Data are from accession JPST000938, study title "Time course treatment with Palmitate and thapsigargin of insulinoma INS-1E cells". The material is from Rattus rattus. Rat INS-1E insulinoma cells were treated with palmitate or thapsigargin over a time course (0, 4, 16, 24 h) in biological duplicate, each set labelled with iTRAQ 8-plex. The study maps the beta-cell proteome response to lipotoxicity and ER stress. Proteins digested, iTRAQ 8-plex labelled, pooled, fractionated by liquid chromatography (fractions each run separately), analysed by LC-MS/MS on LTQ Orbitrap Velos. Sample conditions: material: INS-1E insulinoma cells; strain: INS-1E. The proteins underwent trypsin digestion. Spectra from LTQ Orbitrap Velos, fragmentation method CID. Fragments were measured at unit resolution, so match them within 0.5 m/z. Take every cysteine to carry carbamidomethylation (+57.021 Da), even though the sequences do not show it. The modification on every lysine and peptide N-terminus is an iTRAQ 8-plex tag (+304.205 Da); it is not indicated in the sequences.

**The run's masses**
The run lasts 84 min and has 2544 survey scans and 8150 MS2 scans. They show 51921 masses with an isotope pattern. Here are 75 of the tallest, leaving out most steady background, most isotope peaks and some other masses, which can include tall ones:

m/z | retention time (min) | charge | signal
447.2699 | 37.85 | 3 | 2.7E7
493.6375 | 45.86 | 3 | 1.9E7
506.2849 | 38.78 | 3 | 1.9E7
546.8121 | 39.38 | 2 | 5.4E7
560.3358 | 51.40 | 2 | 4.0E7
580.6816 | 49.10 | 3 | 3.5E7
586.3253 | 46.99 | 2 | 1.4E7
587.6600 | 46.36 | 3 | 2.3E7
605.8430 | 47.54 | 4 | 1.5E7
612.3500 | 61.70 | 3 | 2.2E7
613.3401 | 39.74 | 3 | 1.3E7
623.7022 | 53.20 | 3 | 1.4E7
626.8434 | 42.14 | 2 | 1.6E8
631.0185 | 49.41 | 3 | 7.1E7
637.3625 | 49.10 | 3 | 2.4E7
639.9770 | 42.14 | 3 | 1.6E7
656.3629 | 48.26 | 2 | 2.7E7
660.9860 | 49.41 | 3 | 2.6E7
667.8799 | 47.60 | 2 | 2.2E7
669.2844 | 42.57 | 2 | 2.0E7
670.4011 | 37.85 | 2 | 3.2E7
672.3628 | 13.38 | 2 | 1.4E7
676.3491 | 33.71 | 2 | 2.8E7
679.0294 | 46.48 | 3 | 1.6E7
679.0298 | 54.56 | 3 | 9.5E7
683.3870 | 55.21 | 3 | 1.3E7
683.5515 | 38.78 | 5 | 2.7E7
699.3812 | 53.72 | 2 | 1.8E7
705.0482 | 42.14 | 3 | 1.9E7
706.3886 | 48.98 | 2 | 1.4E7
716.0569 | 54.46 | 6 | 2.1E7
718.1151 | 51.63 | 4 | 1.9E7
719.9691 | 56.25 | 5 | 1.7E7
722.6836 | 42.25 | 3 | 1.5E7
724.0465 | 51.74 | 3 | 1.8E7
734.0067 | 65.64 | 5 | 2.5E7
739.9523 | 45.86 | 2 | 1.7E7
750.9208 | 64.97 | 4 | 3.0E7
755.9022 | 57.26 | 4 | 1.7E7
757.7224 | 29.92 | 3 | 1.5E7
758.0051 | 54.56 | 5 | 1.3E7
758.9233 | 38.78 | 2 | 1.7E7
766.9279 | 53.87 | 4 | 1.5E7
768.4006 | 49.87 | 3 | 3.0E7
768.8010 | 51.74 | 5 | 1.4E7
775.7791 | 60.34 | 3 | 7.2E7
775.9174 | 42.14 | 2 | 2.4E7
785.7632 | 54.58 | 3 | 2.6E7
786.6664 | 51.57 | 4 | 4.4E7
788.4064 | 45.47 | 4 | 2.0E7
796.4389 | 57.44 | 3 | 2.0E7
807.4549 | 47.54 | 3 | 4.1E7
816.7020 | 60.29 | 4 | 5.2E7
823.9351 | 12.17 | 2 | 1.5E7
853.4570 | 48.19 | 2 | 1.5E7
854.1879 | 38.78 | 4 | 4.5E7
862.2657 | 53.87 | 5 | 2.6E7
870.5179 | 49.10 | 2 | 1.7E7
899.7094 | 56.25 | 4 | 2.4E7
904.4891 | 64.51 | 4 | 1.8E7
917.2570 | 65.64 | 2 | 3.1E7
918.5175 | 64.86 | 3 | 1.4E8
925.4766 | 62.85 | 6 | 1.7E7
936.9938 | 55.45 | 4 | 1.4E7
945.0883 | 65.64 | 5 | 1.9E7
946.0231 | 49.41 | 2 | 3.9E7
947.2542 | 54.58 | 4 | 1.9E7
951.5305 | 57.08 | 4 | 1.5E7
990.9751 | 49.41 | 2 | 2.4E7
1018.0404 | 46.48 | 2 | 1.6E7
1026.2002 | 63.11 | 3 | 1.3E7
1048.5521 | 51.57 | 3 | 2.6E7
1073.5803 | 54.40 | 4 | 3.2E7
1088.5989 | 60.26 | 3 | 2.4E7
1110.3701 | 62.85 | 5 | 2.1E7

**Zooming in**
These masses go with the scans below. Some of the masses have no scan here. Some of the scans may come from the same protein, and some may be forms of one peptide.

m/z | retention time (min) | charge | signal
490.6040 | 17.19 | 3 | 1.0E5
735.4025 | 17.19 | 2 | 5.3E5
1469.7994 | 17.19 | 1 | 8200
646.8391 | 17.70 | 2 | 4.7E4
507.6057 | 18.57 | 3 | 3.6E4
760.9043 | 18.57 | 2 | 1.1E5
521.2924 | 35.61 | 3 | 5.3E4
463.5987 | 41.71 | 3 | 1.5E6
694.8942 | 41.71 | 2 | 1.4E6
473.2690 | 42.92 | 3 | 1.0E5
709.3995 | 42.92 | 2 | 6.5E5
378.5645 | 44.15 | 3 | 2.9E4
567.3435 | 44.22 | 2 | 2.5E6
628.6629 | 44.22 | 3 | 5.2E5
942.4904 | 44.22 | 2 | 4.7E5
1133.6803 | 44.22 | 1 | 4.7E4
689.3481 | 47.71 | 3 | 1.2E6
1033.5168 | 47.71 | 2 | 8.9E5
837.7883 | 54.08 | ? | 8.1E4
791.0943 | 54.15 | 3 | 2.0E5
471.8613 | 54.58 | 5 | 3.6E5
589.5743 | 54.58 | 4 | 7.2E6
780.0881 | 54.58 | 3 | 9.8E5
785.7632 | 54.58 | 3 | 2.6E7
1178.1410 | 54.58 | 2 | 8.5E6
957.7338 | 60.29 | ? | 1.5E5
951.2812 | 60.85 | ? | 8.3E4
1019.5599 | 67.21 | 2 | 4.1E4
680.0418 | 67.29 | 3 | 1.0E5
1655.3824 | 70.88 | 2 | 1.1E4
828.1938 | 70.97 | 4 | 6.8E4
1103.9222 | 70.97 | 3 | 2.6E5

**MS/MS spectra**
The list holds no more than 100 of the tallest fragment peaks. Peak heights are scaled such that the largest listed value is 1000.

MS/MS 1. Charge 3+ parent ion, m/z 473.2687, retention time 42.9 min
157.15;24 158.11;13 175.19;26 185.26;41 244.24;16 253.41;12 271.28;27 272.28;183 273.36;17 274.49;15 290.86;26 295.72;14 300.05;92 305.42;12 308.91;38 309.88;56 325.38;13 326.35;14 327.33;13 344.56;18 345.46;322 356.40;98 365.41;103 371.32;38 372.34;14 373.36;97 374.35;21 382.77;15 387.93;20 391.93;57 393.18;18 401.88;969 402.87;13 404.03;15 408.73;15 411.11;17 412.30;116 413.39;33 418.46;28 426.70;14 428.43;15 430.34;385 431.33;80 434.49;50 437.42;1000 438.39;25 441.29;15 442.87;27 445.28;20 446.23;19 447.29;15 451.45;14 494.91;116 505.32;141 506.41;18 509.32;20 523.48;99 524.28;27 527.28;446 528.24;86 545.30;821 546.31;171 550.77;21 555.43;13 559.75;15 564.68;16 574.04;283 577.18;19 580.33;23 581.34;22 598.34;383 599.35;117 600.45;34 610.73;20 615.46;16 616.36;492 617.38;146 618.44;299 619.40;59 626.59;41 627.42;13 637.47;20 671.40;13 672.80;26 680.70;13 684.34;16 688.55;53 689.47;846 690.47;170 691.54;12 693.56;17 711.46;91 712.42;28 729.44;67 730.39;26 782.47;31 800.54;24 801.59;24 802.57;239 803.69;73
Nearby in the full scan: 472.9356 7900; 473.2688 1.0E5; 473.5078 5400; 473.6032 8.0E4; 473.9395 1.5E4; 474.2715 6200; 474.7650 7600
Best candidate: EALALAN[+0.9840]GTPR
P(correct): 99%
Source protein: Aldehyde dehydrogenase family 16 member A1 (Aldh16a1, Q3T1L0, Rattus norvegicus)
Explained peaks:
y1 175.19
y2 272.28
y3 373.36
y4 430.34
y5 545.30
y6 616.36
y6^2 308.91
y7 729.44
y7^2 365.41
y8 800.54
b2 505.32
b3 618.44
b4 689.47
b4^2 345.46
b5 802.57
b5^2 401.88
b6^2 437.42
b7^2 494.91
b8^2 523.48
b9^2 574.04
y1-H2O 157.15
y4-H2O 412.30
y7-H2O 711.46
y7-H2O^2 356.40
y8-H2O 782.47
y3+i 374.35
y4-H2O+i 413.39
y4+i 431.33
b2+i 506.41
y5+i 546.31
y6+i 617.38
b3+i 619.40
b4+i 690.47
y7+i 730.39
b5+i 803.69

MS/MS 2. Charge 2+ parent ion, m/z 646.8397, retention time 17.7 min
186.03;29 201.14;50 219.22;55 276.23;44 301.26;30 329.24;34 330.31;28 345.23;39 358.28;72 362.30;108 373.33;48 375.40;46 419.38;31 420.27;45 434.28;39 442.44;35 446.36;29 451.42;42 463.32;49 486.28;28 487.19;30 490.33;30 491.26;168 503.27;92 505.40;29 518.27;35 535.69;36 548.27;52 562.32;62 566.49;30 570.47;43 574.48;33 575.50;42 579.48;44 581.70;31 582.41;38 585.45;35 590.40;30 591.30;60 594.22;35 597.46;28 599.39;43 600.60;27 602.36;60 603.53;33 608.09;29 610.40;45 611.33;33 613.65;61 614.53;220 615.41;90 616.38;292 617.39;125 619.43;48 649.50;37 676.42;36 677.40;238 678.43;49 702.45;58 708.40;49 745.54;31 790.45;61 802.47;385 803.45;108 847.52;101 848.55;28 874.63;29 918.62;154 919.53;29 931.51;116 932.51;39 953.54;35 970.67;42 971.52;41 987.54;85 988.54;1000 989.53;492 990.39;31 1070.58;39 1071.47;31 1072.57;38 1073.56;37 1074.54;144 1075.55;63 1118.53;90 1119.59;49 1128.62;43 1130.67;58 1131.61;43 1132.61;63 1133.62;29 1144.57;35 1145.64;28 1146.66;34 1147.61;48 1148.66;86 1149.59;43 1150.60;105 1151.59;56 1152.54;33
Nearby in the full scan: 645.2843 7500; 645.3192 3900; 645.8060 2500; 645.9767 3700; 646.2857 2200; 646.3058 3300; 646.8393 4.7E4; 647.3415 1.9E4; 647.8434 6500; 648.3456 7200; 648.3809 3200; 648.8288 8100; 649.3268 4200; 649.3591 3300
Best candidate: GEGQ[+0.9840]LGAAER
P(correct): 99%
Source protein: Elongation factor 2 (Eef2, P05197, Rattus norvegicus)
Explained peaks:
y3 375.40
y4 446.36
y5 503.27
y6 616.38
y8 802.47
y9 931.51
b1 362.30
b2 491.26
b3 548.27
b4 677.40
b5 790.45
b6 847.52
b7 918.62
b9 1118.53
y5-NH3 486.28
y6-NH3 599.39
a2 463.32
a4 649.50
y6+i 617.39
b4+i 678.43
y8+i 803.45
b6+i 848.55
b7+i 919.53
y9+i 932.51
b9+i 1119.59

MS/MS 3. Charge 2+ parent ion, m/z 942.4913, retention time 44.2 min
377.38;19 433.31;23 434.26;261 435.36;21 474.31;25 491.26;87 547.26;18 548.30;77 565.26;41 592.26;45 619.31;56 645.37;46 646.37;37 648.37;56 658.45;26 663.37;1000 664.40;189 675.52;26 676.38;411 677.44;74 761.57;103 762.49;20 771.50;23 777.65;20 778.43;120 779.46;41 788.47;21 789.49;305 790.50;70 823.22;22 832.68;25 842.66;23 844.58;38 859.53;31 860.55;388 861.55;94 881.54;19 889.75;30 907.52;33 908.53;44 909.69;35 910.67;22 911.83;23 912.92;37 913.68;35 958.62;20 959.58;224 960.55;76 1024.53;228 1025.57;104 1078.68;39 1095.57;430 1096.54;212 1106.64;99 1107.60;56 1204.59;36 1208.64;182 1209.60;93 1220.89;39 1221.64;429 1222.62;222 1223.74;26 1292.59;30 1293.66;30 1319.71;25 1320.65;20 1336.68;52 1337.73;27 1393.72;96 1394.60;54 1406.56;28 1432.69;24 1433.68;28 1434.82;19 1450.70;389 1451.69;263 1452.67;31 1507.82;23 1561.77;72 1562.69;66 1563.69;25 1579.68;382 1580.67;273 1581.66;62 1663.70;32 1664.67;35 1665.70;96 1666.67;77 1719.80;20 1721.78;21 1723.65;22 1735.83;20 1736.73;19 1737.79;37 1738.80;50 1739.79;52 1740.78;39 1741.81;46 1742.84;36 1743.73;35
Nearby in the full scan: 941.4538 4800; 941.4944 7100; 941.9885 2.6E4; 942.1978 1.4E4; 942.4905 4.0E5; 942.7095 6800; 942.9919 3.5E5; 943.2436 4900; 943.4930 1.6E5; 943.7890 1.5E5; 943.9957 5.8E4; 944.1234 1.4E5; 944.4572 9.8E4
Best candidate: EGGQIAVFDATNTTR
P(correct): 99%
Source protein: 6-phosphofructo-2-kinase/fructose-2,6-bisphosphatase 3 (Pfkfb3, O35552, Rattus norvegicus)
Explained peaks:
y3 377.38
y5 592.26
y6 663.37
y7 778.43
y9 1024.53
y10 1095.57
y11 1208.64
y12 1336.68
y14 1450.70
b1 434.26
b3 548.30
b4 676.38
b5 789.49
b6 860.55
b7 959.58
b8 1106.64
b9 1221.64
b12 1507.82
y6-H2O 645.37
y8-H2O 907.52
y12-NH3 1319.71
y14-H2O 1432.69
y14-NH3 1433.68
b4-H2O 658.45
b5-H2O 771.50
b9-NH3 1204.59
a4 648.37
a5 761.57
y4 or b2 491.26
y13 or b11 1393.72
b1+i 435.36
y6+i 664.40
b4+i 677.44
y7+i 779.46
b5+i 790.50
b6+i 861.55
b7+i 960.55
y9+i 1025.57
y10+i 1096.54
b8+i 1107.60
y11+i 1209.60
b9+i 1222.62
y12-NH3+i 1320.65
y12+i 1337.73
y14-NH3+i 1434.82
y14+i 1451.69

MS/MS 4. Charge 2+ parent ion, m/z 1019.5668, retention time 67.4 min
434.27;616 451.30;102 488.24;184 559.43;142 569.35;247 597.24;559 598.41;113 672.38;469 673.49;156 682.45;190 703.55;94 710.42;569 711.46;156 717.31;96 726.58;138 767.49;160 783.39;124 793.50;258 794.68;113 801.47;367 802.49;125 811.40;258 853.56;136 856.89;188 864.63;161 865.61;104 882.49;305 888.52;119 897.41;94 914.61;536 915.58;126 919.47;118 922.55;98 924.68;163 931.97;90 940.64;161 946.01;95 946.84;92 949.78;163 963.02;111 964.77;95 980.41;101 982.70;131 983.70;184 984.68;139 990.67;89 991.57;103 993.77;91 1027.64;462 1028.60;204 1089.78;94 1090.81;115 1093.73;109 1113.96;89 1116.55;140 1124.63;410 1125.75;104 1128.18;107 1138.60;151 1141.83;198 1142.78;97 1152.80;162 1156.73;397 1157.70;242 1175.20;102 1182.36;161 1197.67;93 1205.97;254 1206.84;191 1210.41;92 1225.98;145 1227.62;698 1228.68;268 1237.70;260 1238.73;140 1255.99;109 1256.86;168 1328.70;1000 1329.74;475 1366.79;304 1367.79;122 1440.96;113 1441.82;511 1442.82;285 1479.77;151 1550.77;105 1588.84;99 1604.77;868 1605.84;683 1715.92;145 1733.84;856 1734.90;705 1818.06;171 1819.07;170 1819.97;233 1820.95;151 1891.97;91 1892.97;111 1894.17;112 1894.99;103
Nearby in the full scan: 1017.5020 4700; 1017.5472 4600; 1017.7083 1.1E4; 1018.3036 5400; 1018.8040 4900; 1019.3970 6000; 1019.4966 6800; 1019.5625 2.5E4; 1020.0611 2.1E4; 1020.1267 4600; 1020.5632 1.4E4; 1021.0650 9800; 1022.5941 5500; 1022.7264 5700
Best candidate: EYLTAEILELAGNAAR
P(correct): 90%
Source protein: Histone H2A type 1-C (P0C169, Rattus norvegicus) (or a close relative)
Explained peaks:
y5 488.24
y6 559.43
y7 672.38
y8 801.47
y9 914.61
y10 1027.64
y11 1156.73
y12 1227.62
y13 1328.70
y14 1441.82
y15 1604.77
b1 434.27
b2 597.24
b3 710.42
b4 811.40
b5 882.49
b7 1124.63
b8 1237.70
b9 1366.79
b10 1479.77
b11 1550.77
y11-H2O 1138.60
b4-H2O 793.50
a2 569.35
a3 682.45
y8-H2O or a4 783.39
b2+i 598.41
y7+i 673.49
b3+i 711.46
b4-H2O+i 794.68
y8+i 802.49
y9+i 915.58
y10+i 1028.60
b7+i 1125.75
y11+i 1157.70
y12+i 1228.68
b8+i 1238.73
y13+i 1329.74
b9+i 1367.79
y14+i 1442.82
y15+i 1605.84

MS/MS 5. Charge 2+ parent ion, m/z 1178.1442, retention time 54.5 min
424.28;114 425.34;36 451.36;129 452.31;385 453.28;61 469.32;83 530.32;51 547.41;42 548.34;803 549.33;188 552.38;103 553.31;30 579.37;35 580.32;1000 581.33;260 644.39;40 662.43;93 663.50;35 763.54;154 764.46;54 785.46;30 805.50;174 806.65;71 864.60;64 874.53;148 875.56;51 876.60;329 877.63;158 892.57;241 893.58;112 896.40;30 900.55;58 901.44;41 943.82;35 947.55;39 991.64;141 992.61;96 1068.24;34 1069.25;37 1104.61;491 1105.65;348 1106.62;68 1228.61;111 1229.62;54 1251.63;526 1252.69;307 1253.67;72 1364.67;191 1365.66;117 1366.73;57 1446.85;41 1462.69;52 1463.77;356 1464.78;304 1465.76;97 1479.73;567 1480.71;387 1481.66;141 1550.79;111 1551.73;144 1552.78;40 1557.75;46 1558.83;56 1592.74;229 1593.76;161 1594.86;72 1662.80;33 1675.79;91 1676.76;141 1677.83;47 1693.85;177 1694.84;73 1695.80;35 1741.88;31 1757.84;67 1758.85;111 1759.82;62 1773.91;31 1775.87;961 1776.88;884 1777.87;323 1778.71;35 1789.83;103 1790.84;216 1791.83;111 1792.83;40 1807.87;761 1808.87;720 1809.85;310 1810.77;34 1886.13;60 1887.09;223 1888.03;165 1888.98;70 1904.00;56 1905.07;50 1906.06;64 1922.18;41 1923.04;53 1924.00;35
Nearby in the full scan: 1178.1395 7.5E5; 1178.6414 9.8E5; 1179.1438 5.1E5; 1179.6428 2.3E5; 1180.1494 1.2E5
Best candidate: FQPQSPDFLDITNPK
P(correct): 99%
Source protein: Ubiquitin recognition factor in ER-associated degradation protein 1 (Ufd1, Q9ES53, Rattus norvegicus)
Explained peaks:
y1 451.36
y2 548.34
y3 662.43
y4 763.54
y5 876.60
y6 991.64
y7 1104.61
y10 1463.77
y11 1550.79
y13 1775.87
y14 1904.00
b1 452.31
b2 580.32
b4 805.50
b5 892.57
b9 1364.67
b10 1479.73
b11 1592.74
b12 1693.85
b13 1807.87
y2-H2O 530.32
y3-H2O 644.39
y13-H2O 1757.84
y13-NH3 1758.85
b5-H2O 874.53
b10-NH3 1462.69
b12-H2O 1675.79
b12-NH3 1676.76
b13-H2O 1789.83
b13-NH3 1790.84
a1 424.28
a2 552.38
a5 864.60
y8 or b8 1251.63
b1+i 453.28
y2+i 549.33
b2+i 581.33
y3+i 663.50
y4+i 764.46
b4+i 806.65
y5+i 877.63
b5+i 893.58
y6+i 992.61
y7+i 1105.65
b9+i 1365.66
y10+i 1464.78
b10+i 1480.71
b11+i 1593.76
b12-NH3+i 1677.83
b12+i 1694.84
y13-NH3+i 1759.82
y13+i 1776.88
b13-NH3+i 1791.83
b13+i 1808.87

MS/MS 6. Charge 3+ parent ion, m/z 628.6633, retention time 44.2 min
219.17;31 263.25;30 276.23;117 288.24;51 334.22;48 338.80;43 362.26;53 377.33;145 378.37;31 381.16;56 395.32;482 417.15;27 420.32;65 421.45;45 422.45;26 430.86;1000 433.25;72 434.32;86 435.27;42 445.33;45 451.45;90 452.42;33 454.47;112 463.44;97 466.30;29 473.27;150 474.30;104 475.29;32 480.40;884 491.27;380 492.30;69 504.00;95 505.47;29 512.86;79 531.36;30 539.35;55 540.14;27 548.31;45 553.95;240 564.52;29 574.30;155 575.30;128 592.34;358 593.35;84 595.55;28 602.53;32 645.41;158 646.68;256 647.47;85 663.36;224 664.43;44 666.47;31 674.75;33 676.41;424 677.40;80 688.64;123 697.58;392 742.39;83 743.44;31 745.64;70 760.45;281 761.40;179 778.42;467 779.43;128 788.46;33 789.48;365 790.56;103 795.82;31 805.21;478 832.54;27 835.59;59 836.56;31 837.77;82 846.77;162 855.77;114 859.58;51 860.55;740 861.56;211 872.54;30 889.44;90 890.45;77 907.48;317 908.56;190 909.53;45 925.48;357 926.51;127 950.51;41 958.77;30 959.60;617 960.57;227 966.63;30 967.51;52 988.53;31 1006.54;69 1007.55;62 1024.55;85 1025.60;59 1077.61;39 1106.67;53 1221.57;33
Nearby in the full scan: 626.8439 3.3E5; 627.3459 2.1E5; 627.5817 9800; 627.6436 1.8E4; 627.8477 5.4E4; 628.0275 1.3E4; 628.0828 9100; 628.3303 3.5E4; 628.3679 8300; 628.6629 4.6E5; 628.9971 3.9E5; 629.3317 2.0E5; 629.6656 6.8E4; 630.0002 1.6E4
Same neutral mass as scan 3, in a different charge state and at about the same time. Shared peaks include that scan's b6, b7, b8, y3, y5, y6, y7 and y9.
Best candidate: EGGQIAVFDATNTTR
P(correct): 99%
Source protein: 6-phosphofructo-2-kinase/fructose-2,6-bisphosphatase 3 (Pfkfb3, O35552, Rattus norvegicus)
Explained peaks:
y2 276.23
y3 377.33
y5 592.34
y6 663.36
y7 778.42
y8 925.48
y8^2 463.44
y9 1024.55
y9^2 512.86
b1 434.32
b4 676.41
b5 789.48
b5^2 395.32
b6 860.55
b6^2 430.86
b7 959.60
b7^2 480.40
b8 1106.67
b8^2 553.95
b13^2 805.21
b14^2 855.77
y5-H2O 574.30
y6-H2O 645.41
y8-H2O^2 454.47
y9-H2O 1006.54
y9-H2O^2 504.00
y10-H2O 1077.61
a6 832.54
b2-H2O or y4-H2O 473.27
y4 or b2 491.27
b11-H2O^2 or y13-H2O^2 688.64
y13^2 or b11^2 697.58
y3+i 378.37
y5+i 593.35
y6+i 664.43
b4+i 677.40
y7+i 779.43
b5+i 790.56
b6+i 861.56
y8+i 926.51
b7+i 960.57
y9+i 1025.60

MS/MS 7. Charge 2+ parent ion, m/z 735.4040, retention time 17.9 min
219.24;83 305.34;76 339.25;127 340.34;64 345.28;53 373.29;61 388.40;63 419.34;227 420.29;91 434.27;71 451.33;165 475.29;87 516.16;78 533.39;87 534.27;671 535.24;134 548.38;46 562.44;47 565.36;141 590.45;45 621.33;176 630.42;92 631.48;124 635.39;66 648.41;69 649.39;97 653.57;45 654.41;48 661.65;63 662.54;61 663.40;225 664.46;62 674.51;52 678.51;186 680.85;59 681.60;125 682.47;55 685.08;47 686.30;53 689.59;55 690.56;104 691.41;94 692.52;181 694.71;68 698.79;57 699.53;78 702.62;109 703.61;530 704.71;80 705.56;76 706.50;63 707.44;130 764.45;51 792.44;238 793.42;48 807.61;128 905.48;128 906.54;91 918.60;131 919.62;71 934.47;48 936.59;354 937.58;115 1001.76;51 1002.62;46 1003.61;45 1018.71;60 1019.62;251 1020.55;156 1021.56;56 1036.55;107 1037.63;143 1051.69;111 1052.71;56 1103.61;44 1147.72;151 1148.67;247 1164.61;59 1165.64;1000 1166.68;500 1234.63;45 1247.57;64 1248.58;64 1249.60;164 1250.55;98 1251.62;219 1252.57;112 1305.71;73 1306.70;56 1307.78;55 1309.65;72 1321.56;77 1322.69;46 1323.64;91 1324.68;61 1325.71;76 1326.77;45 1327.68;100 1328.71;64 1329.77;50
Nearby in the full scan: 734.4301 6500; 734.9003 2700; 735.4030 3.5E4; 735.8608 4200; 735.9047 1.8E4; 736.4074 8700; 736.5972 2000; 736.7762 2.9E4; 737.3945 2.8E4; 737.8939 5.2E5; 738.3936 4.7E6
Best candidate: NDEELNK
P(correct): 99%
Source protein: Histone H2A type 1-C (P0C169, Rattus norvegicus) (or a close relative)
Explained peaks:
y1 451.33
y2 565.36
y3 678.51
y4 807.61
y5 936.59
y6 1051.69
b1 419.34
b2 534.27
b3 663.40
b4 792.44
b5 905.48
b6 1019.62
y1-NH3 434.27
y2-NH3 548.38
y5-H2O 918.60
a3 635.39
a4 764.45
b2+i 535.24
b3+i 664.46
b4+i 793.42
b5+i 906.54
y5+i 937.58
b6+i 1020.55
y6+i 1052.71

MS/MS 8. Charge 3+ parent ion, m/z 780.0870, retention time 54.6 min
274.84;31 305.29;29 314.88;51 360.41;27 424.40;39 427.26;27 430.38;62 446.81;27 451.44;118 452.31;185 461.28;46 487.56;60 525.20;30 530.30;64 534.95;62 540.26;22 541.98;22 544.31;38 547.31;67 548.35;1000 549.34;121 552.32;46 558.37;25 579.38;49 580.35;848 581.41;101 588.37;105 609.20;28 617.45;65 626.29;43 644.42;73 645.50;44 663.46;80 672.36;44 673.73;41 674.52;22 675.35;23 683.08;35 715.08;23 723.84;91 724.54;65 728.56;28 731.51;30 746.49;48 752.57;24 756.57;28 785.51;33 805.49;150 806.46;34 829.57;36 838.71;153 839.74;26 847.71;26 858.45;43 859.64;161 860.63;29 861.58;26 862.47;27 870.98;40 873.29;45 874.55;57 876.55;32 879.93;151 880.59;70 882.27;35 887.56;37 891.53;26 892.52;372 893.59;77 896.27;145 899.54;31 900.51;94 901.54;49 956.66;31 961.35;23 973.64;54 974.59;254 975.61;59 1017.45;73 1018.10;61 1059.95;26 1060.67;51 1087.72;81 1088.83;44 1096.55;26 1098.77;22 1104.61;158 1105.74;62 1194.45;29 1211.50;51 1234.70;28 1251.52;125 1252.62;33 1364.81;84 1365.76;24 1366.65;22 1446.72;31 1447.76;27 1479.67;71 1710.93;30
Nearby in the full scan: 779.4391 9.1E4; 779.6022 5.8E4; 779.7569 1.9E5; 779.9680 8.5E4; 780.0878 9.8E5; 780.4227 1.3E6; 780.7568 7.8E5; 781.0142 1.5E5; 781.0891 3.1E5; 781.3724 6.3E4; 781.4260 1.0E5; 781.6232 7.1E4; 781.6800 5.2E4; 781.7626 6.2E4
Relative to scan 5, this peptide measures about 17.03 Da lighter. Recurring here: scan 5's b1, b2, b4, b5, b9, y1 and y2. Shifted by that mass: that scan's y4 to 746.49, y5 to 859.64, y6 to 974.59, y7 to 1087.72, y10 to 1446.72.
Best candidate: FQPQSPDFLDITN[-17.0265]PK
P(correct): 70%
Close rivals: other (30%)
Source protein: Ubiquitin recognition factor in ER-associated degradation protein 1 (Ufd1, Q9ES53, Rattus norvegicus), if the peptide is right
Explained peaks:
y1 451.44
y2 548.35
y4 746.49
y5 859.64
y6 974.59
y7 1087.72
y8 1234.70
y10 1446.72
y10^2 723.84
y13^2 879.93
b1 452.31
b2 580.35
b4 805.49
b5 892.52
b7 1104.61
b9 1364.81
b13^2 896.27
y4-H2O 728.56
y6-H2O 956.66
b5-H2O 874.55
b12-H2O^2 838.71
a1 424.40
y2+i 549.34
b2+i 581.41
b4+i 806.46
y5+i 860.63
b5+i 893.59
y6+i 975.61
y7+i 1088.83
b7+i 1105.74
b9+i 1365.76
y10+i 1447.76

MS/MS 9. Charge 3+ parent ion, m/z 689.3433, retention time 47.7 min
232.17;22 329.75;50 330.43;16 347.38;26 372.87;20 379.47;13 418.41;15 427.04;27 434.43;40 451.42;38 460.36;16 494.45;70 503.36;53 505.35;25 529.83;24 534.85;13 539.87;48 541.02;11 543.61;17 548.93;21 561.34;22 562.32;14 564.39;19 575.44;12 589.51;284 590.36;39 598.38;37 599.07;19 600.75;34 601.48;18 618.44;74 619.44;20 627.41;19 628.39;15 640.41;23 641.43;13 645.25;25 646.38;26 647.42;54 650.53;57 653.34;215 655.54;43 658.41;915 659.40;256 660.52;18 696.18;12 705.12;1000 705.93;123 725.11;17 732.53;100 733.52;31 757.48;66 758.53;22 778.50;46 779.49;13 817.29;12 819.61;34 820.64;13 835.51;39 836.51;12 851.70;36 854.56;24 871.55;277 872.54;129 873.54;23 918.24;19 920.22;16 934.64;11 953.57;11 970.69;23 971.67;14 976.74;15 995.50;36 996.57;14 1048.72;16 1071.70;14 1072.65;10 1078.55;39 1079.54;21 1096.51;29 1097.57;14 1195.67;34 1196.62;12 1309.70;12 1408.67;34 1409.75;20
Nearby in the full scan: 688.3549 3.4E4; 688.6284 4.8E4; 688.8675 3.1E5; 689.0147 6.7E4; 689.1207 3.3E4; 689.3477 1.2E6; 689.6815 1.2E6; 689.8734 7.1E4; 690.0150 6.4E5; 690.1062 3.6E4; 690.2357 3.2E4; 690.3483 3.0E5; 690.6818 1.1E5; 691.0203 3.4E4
Best candidate: EALCGCTVNVPTLDGR
P(correct): 90%
Source protein: DnaJ heat shock protein family (Hsp40) member B1 (Dnajb1, D3ZUU5, Rattus norvegicus)
Explained peaks:
y2 232.17
y5 561.34
y6 658.41
y6^2 329.75
y7 757.48
y8 871.55
y9 970.69
b1 434.43
b2 505.35
b3 618.44
b4 778.50
b5 835.51
b6 995.50
b7 1096.51
b8 1195.67
b8^2 598.38
b9 1309.70
b9^2 655.54
b10 1408.67
b10^2 705.12
y6-H2O 640.41
b7-H2O 1078.55
b8-H2O^2 589.51
b9-H2O^2 646.38
b13-H2O^2 851.70
b3+i 619.44
y6+i 659.40
y7+i 758.53
b4+i 779.49
b5+i 836.51
y8+i 872.54
y9+i 971.67
b6+i 996.57
b7-H2O+i 1079.54
b7+i 1097.57
b8+i 1196.62
b10+i 1409.75

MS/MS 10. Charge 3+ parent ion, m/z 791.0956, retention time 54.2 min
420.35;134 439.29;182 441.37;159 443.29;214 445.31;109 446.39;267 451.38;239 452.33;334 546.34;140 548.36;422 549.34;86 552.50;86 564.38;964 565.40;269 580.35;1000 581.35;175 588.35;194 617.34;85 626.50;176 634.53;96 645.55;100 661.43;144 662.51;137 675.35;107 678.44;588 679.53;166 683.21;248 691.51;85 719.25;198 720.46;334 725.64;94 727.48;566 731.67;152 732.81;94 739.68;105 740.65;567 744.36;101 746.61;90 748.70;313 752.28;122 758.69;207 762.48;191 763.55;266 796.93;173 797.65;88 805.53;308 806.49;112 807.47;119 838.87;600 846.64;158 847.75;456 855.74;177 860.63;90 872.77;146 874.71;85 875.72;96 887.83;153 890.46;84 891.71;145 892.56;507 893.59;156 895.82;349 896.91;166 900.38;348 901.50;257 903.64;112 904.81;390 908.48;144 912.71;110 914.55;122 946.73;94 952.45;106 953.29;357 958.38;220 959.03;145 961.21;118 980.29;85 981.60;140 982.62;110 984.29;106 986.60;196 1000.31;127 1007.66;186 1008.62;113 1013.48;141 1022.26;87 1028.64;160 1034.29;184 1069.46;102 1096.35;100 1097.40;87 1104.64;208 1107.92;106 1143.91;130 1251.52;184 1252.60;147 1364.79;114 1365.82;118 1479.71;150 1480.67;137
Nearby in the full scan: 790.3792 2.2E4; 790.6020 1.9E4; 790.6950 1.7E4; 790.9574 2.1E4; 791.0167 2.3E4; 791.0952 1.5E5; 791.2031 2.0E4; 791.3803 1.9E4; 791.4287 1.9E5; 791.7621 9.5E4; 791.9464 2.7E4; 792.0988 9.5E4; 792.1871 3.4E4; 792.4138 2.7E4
Compared with scan 5, the neutral mass is about 15.99 Da heavier. Shared peaks include that scan's b1, b2, b4, b9 and y1. Shifted by that mass: that scan's y2 to 564.38, y3 to 678.44, y6 to 1007.66.
Best candidate: FQPQSPDFLDITNP[+15.9949]K
P(correct): 75%
Close rivals: other (25%)
Source protein: Ubiquitin recognition factor in ER-associated degradation protein 1 (Ufd1, Q9ES53, Rattus norvegicus), if the peptide is right
Explained peaks:
y1 451.38
y2 564.38
y3 678.44
y6 1007.66
y8^2 634.53
b1 452.33
b2 580.35
b4 805.53
b7 1104.64
b8^2 626.50
b9 1364.79
b11^2 796.93
b13^2 904.81
b14^2 961.21
y2-H2O 546.34
y3-NH3 661.43
y4-NH3 762.48
y10^2 or b10^2 740.65
b12^2 or y12^2 847.75
y5 or b5 892.56
b10 or y10 1479.71
y2+i 565.40
b2+i 581.35
y3+i 679.53
b4+i 806.49
y6+i 1008.62

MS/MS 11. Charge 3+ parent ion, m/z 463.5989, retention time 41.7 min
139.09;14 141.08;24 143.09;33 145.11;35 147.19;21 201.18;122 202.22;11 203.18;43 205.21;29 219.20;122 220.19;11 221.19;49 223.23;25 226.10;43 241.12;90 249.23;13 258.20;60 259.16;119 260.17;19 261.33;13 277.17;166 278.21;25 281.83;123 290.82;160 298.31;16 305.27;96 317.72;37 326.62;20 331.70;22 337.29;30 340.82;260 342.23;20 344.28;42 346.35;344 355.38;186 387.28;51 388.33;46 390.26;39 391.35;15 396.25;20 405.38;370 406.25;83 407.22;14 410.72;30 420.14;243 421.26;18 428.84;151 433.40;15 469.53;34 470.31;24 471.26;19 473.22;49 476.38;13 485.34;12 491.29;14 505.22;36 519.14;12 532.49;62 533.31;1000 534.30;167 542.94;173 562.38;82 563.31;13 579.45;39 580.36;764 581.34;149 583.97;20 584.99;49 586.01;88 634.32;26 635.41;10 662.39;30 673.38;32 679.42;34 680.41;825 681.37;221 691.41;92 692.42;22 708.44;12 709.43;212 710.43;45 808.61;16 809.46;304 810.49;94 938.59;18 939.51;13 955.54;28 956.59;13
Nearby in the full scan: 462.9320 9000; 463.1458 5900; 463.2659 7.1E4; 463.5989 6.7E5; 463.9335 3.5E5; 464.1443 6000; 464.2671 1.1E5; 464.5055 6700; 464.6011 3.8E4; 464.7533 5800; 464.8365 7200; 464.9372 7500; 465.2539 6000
Best candidate: STSTEQK
P(correct): 85%
Close rivals: other (15%)
Source protein: Zinc finger MYM-type containing 1 (Zmym1, G3V9X1, Rattus norvegicus)
Explained peaks:
y2 579.45
y4 809.46
y4^2 405.38
b3 580.36
y3-NH3 691.41
b3-H2O or y2-NH3 562.38
b3+i 581.34
y3-NH3+i 692.42

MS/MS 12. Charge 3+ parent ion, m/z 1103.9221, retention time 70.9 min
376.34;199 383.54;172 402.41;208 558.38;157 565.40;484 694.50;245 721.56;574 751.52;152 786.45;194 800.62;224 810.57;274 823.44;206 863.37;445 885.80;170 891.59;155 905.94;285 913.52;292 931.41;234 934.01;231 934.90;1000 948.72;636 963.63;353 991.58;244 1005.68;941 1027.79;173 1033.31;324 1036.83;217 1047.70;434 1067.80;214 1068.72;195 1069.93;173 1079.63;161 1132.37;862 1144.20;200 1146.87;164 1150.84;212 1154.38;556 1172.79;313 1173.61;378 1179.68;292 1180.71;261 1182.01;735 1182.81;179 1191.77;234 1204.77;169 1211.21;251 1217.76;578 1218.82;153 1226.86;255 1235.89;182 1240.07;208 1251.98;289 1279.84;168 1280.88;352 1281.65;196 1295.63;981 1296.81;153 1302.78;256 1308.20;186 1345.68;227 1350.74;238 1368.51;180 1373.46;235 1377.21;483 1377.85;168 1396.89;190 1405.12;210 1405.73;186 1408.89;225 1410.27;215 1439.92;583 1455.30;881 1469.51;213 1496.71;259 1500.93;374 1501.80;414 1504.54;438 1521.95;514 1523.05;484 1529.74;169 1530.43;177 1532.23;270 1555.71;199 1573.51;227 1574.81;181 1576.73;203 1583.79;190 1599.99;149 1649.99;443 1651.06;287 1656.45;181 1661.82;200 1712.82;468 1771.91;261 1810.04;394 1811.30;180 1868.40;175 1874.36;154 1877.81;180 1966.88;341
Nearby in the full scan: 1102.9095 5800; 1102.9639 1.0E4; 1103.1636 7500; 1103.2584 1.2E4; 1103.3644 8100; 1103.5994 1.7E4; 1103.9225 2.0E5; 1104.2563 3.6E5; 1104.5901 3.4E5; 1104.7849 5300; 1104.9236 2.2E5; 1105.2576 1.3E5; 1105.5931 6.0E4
Best candidate: LM[+15.9949]EPIYLVEIQCPEQVVGGIYGVLNR
P(correct): 99%
Source protein: Elongation factor 2 (Eef2, P05197, Rattus norvegicus)
Explained peaks:
y3 402.41
y5 558.38
y6 721.56
y8 891.59
y9 948.72
y10 1047.70
y11 1146.87
y14 1500.93
y24^2 1373.46
b2 565.40
b3 694.50
b6 1067.80
b8 1279.84
b9 1408.89
b10 1521.95
b11 1649.99
b12 1810.04
b16^2 1132.37
b17^2 1182.01
b20^2 1295.63
b21^2 1377.21
b17-H2O^2 1172.79
y14+i 1501.80
b10+i 1523.05
b11+i 1651.06

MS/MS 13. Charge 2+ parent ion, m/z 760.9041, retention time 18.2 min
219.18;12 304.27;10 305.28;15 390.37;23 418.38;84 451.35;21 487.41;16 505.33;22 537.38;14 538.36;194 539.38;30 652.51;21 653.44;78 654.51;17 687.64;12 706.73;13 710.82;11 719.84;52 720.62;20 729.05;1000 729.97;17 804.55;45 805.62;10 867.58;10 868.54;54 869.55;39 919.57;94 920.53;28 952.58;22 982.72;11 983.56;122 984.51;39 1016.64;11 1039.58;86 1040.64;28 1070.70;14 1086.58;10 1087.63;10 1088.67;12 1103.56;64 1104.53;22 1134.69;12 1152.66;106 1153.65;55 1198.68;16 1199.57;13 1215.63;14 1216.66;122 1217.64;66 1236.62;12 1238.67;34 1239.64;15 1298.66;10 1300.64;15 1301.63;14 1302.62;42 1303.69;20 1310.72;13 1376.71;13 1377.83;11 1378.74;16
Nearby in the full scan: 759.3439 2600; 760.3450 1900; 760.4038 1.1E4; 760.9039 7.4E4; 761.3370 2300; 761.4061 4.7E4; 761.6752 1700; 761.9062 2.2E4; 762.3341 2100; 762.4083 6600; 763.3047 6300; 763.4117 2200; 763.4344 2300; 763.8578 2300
Best candidate: LSM[+15.9949]TDDSK
P(correct): 99%
Source protein: Dual E2 ubiquitin-conjugating enzyme/E3 ubiquitin-protein ligase BIRC6 (Birc6, A0A0G2JZ53, Rattus norvegicus)
Explained peaks:
y1 451.35
y2 538.36
y3 653.44
y7 1103.56
b1 418.38
b2 505.33
b3 652.51
b5 868.54
b6 983.56
a1 390.37
y2+i 539.38
y3+i 654.51
b6+i 984.51
y7+i 1104.53

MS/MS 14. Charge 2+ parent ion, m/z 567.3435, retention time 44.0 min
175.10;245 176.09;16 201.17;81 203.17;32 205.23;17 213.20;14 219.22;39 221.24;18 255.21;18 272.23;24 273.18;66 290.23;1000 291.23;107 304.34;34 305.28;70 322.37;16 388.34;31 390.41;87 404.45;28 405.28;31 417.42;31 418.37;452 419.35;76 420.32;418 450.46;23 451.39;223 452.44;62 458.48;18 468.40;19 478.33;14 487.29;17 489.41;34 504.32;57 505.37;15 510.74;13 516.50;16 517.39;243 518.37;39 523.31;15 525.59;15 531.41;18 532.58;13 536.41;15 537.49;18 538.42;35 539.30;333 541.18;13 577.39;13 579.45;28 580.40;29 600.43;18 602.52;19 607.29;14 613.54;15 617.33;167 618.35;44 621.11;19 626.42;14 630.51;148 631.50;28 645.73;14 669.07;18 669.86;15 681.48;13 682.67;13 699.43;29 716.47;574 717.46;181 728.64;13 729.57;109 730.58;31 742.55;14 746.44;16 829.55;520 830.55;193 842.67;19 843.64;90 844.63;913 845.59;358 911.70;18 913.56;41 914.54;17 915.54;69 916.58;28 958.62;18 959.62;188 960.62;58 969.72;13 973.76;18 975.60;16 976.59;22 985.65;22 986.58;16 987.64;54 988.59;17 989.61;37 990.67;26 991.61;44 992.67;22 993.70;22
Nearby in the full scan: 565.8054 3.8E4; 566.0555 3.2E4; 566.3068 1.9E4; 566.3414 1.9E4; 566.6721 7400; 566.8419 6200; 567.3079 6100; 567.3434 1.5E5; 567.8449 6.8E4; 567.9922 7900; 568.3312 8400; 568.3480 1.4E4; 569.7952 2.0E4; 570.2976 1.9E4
Best candidate: IVLVDDR
P(correct): 98%
Source protein: Phosphoribosylformylglycinamidine synthase (Pfas, D4AB17, Rattus norvegicus)
Explained peaks:
y1 175.10
y2 290.23
y3 405.28
y4 504.32
y5 617.33
y6 716.47
b1 418.37
b2 517.39
b3 630.51
b4 729.57
b5 844.63
b6 959.62
y2-H2O 272.23
y2-NH3 273.18
y6-NH3 699.43
a1 390.41
a2 489.41
b1+i 419.35
y4+i 505.37
b2+i 518.37
y5+i 618.35
b3+i 631.50
y6+i 717.46
b4+i 730.58
b5+i 845.59
b6+i 960.62

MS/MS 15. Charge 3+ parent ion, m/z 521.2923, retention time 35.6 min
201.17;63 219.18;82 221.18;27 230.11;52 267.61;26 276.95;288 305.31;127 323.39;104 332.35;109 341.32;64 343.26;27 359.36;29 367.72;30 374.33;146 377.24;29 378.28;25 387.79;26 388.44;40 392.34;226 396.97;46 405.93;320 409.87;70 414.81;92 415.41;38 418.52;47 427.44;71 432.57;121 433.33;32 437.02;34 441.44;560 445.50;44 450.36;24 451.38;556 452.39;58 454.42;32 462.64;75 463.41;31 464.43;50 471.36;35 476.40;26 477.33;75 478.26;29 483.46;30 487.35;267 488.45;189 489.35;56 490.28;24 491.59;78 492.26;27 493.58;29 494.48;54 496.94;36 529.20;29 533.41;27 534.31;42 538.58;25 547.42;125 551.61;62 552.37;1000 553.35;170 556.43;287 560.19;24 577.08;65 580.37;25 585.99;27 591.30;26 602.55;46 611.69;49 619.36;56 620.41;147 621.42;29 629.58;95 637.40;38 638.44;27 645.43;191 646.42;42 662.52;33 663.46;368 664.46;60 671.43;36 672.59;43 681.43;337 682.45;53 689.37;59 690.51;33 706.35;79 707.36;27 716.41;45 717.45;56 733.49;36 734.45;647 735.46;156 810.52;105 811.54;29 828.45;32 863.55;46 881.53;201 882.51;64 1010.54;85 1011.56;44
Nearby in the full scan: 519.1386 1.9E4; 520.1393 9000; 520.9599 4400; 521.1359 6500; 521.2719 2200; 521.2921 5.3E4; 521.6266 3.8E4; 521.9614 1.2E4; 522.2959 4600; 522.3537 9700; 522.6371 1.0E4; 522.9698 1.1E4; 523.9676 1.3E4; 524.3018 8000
Best candidate: SIN[+0.9840]NFETK
P(correct): 75%
Close rivals: SINN[+0.9840]FETK (25%)
Source protein: Caspase-3 (Casp3, P55213, Rattus norvegicus)
Explained peaks (best match):
y1 451.38
y2 552.37
y2^2 276.95
y3 681.43
y4 828.45
y4^2 414.81
b1 392.34
b3 620.41
b4 734.45
b5 881.53
b5^2 441.44
b6 1010.54
b7^2 556.43
y3-H2O 663.46
y4-H2O 810.52
y4-H2O^2 405.93
b2-H2O 487.35
b5-H2O^2 432.57
b7-H2O^2 547.42
a2 477.33
y1+i 452.39
y2+i 553.35
b3+i 621.42
y3+i 682.45
b4+i 735.46
b5+i 882.51
b6+i 1011.56

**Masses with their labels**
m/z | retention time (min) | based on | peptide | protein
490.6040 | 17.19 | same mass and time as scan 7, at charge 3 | NDEELNK | Histone H2A type 1-C (P0C169) (or a close relative)
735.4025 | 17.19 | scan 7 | NDEELNK | Histone H2A type 1-C (P0C169) (or a close relative)
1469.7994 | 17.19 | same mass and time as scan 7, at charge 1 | NDEELNK | Histone H2A type 1-C (P0C169) (or a close relative)
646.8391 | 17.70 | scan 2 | GEGQ[+0.9840]LGAAER | Eef2
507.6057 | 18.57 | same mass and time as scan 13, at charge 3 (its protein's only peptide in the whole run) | LSM[+15.9949]TDDSK | Birc6 (rests on one peptide)
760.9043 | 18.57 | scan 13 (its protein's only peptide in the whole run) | LSM[+15.9949]TDDSK | Birc6 (rests on one peptide)
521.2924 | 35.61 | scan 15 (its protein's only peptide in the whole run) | SIN[+0.9840]NFETK (site uncertain) | Casp3 (rests on one peptide)
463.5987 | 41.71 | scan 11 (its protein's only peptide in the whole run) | STSTEQK | Zmym1 (rests on one peptide)
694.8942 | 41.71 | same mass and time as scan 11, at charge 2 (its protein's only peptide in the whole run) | STSTEQK | Zmym1 (rests on one peptide)
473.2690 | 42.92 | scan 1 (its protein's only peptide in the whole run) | EALALAN[+0.9840]GTPR | Aldh16a1 (rests on one peptide)
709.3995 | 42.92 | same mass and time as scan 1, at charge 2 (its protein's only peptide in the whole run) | EALALAN[+0.9840]GTPR | Aldh16a1 (rests on one peptide)
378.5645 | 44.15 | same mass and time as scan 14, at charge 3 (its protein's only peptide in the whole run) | IVLVDDR | Pfas (rests on one peptide)
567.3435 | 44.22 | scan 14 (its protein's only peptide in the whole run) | IVLVDDR | Pfas (rests on one peptide)
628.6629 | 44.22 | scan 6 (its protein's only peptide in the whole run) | EGGQIAVFDATNTTR | Pfkfb3 (rests on one peptide)
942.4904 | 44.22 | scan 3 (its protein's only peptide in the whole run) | EGGQIAVFDATNTTR | Pfkfb3 (rests on one peptide)
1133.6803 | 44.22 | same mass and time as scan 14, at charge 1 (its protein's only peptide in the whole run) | IVLVDDR | Pfas (rests on one peptide)
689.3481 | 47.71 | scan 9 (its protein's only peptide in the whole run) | EALCGCTVNVPTLDGR | Dnajb1 (rests on one peptide)
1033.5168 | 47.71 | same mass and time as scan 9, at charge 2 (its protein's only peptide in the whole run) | EALCGCTVNVPTLDGR | Dnajb1 (rests on one peptide)
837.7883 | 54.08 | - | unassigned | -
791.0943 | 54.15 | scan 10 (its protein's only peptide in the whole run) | FQPQSPDFLDITNP[+15.9949]K (uncertain) | Ufd1, if the peptide is right (rests on one peptide)
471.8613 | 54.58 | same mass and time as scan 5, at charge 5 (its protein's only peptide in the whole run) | FQPQSPDFLDITNPK | Ufd1 (rests on one peptide)
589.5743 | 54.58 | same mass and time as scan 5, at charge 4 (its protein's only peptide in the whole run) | FQPQSPDFLDITNPK | Ufd1 (rests on one peptide)
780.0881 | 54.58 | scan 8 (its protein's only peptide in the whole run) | FQPQSPDFLDITN[-17.0265]PK (uncertain) | Ufd1, if the peptide is right (rests on one peptide)
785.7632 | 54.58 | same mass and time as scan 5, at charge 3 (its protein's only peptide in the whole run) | FQPQSPDFLDITNPK | Ufd1 (rests on one peptide)
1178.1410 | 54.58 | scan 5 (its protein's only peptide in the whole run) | FQPQSPDFLDITNPK | Ufd1 (rests on one peptide)
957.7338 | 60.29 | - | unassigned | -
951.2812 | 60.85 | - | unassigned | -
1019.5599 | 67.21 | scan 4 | EYLTAEILELAGNAAR | Histone H2A type 1-C (P0C169) (or a close relative)
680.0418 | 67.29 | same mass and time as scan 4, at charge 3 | EYLTAEILELAGNAAR | Histone H2A type 1-C (P0C169) (or a close relative)
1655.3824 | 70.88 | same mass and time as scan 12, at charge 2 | LM[+15.9949]EPIYLVEIQCPEQVVGGIYGVLNR | Eef2
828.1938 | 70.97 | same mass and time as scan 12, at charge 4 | LM[+15.9949]EPIYLVEIQCPEQVVGGIYGVLNR | Eef2
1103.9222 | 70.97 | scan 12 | LM[+15.9949]EPIYLVEIQCPEQVVGGIYGVLNR | Eef2

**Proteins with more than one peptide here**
- Scans 2 and 12: 2 peptides of Elongation factor 2 (Eef2, P05197, Rattus norvegicus). These scans cover residues 240-249 and 740-765 of its 858 residues.
- Scans 4 and 7: 2 peptides of Histone H2A type 1-C (P0C169, Rattus norvegicus). These scans cover residues 57-72 and 90-96 of its 130 residues. Each could also come from a close relative.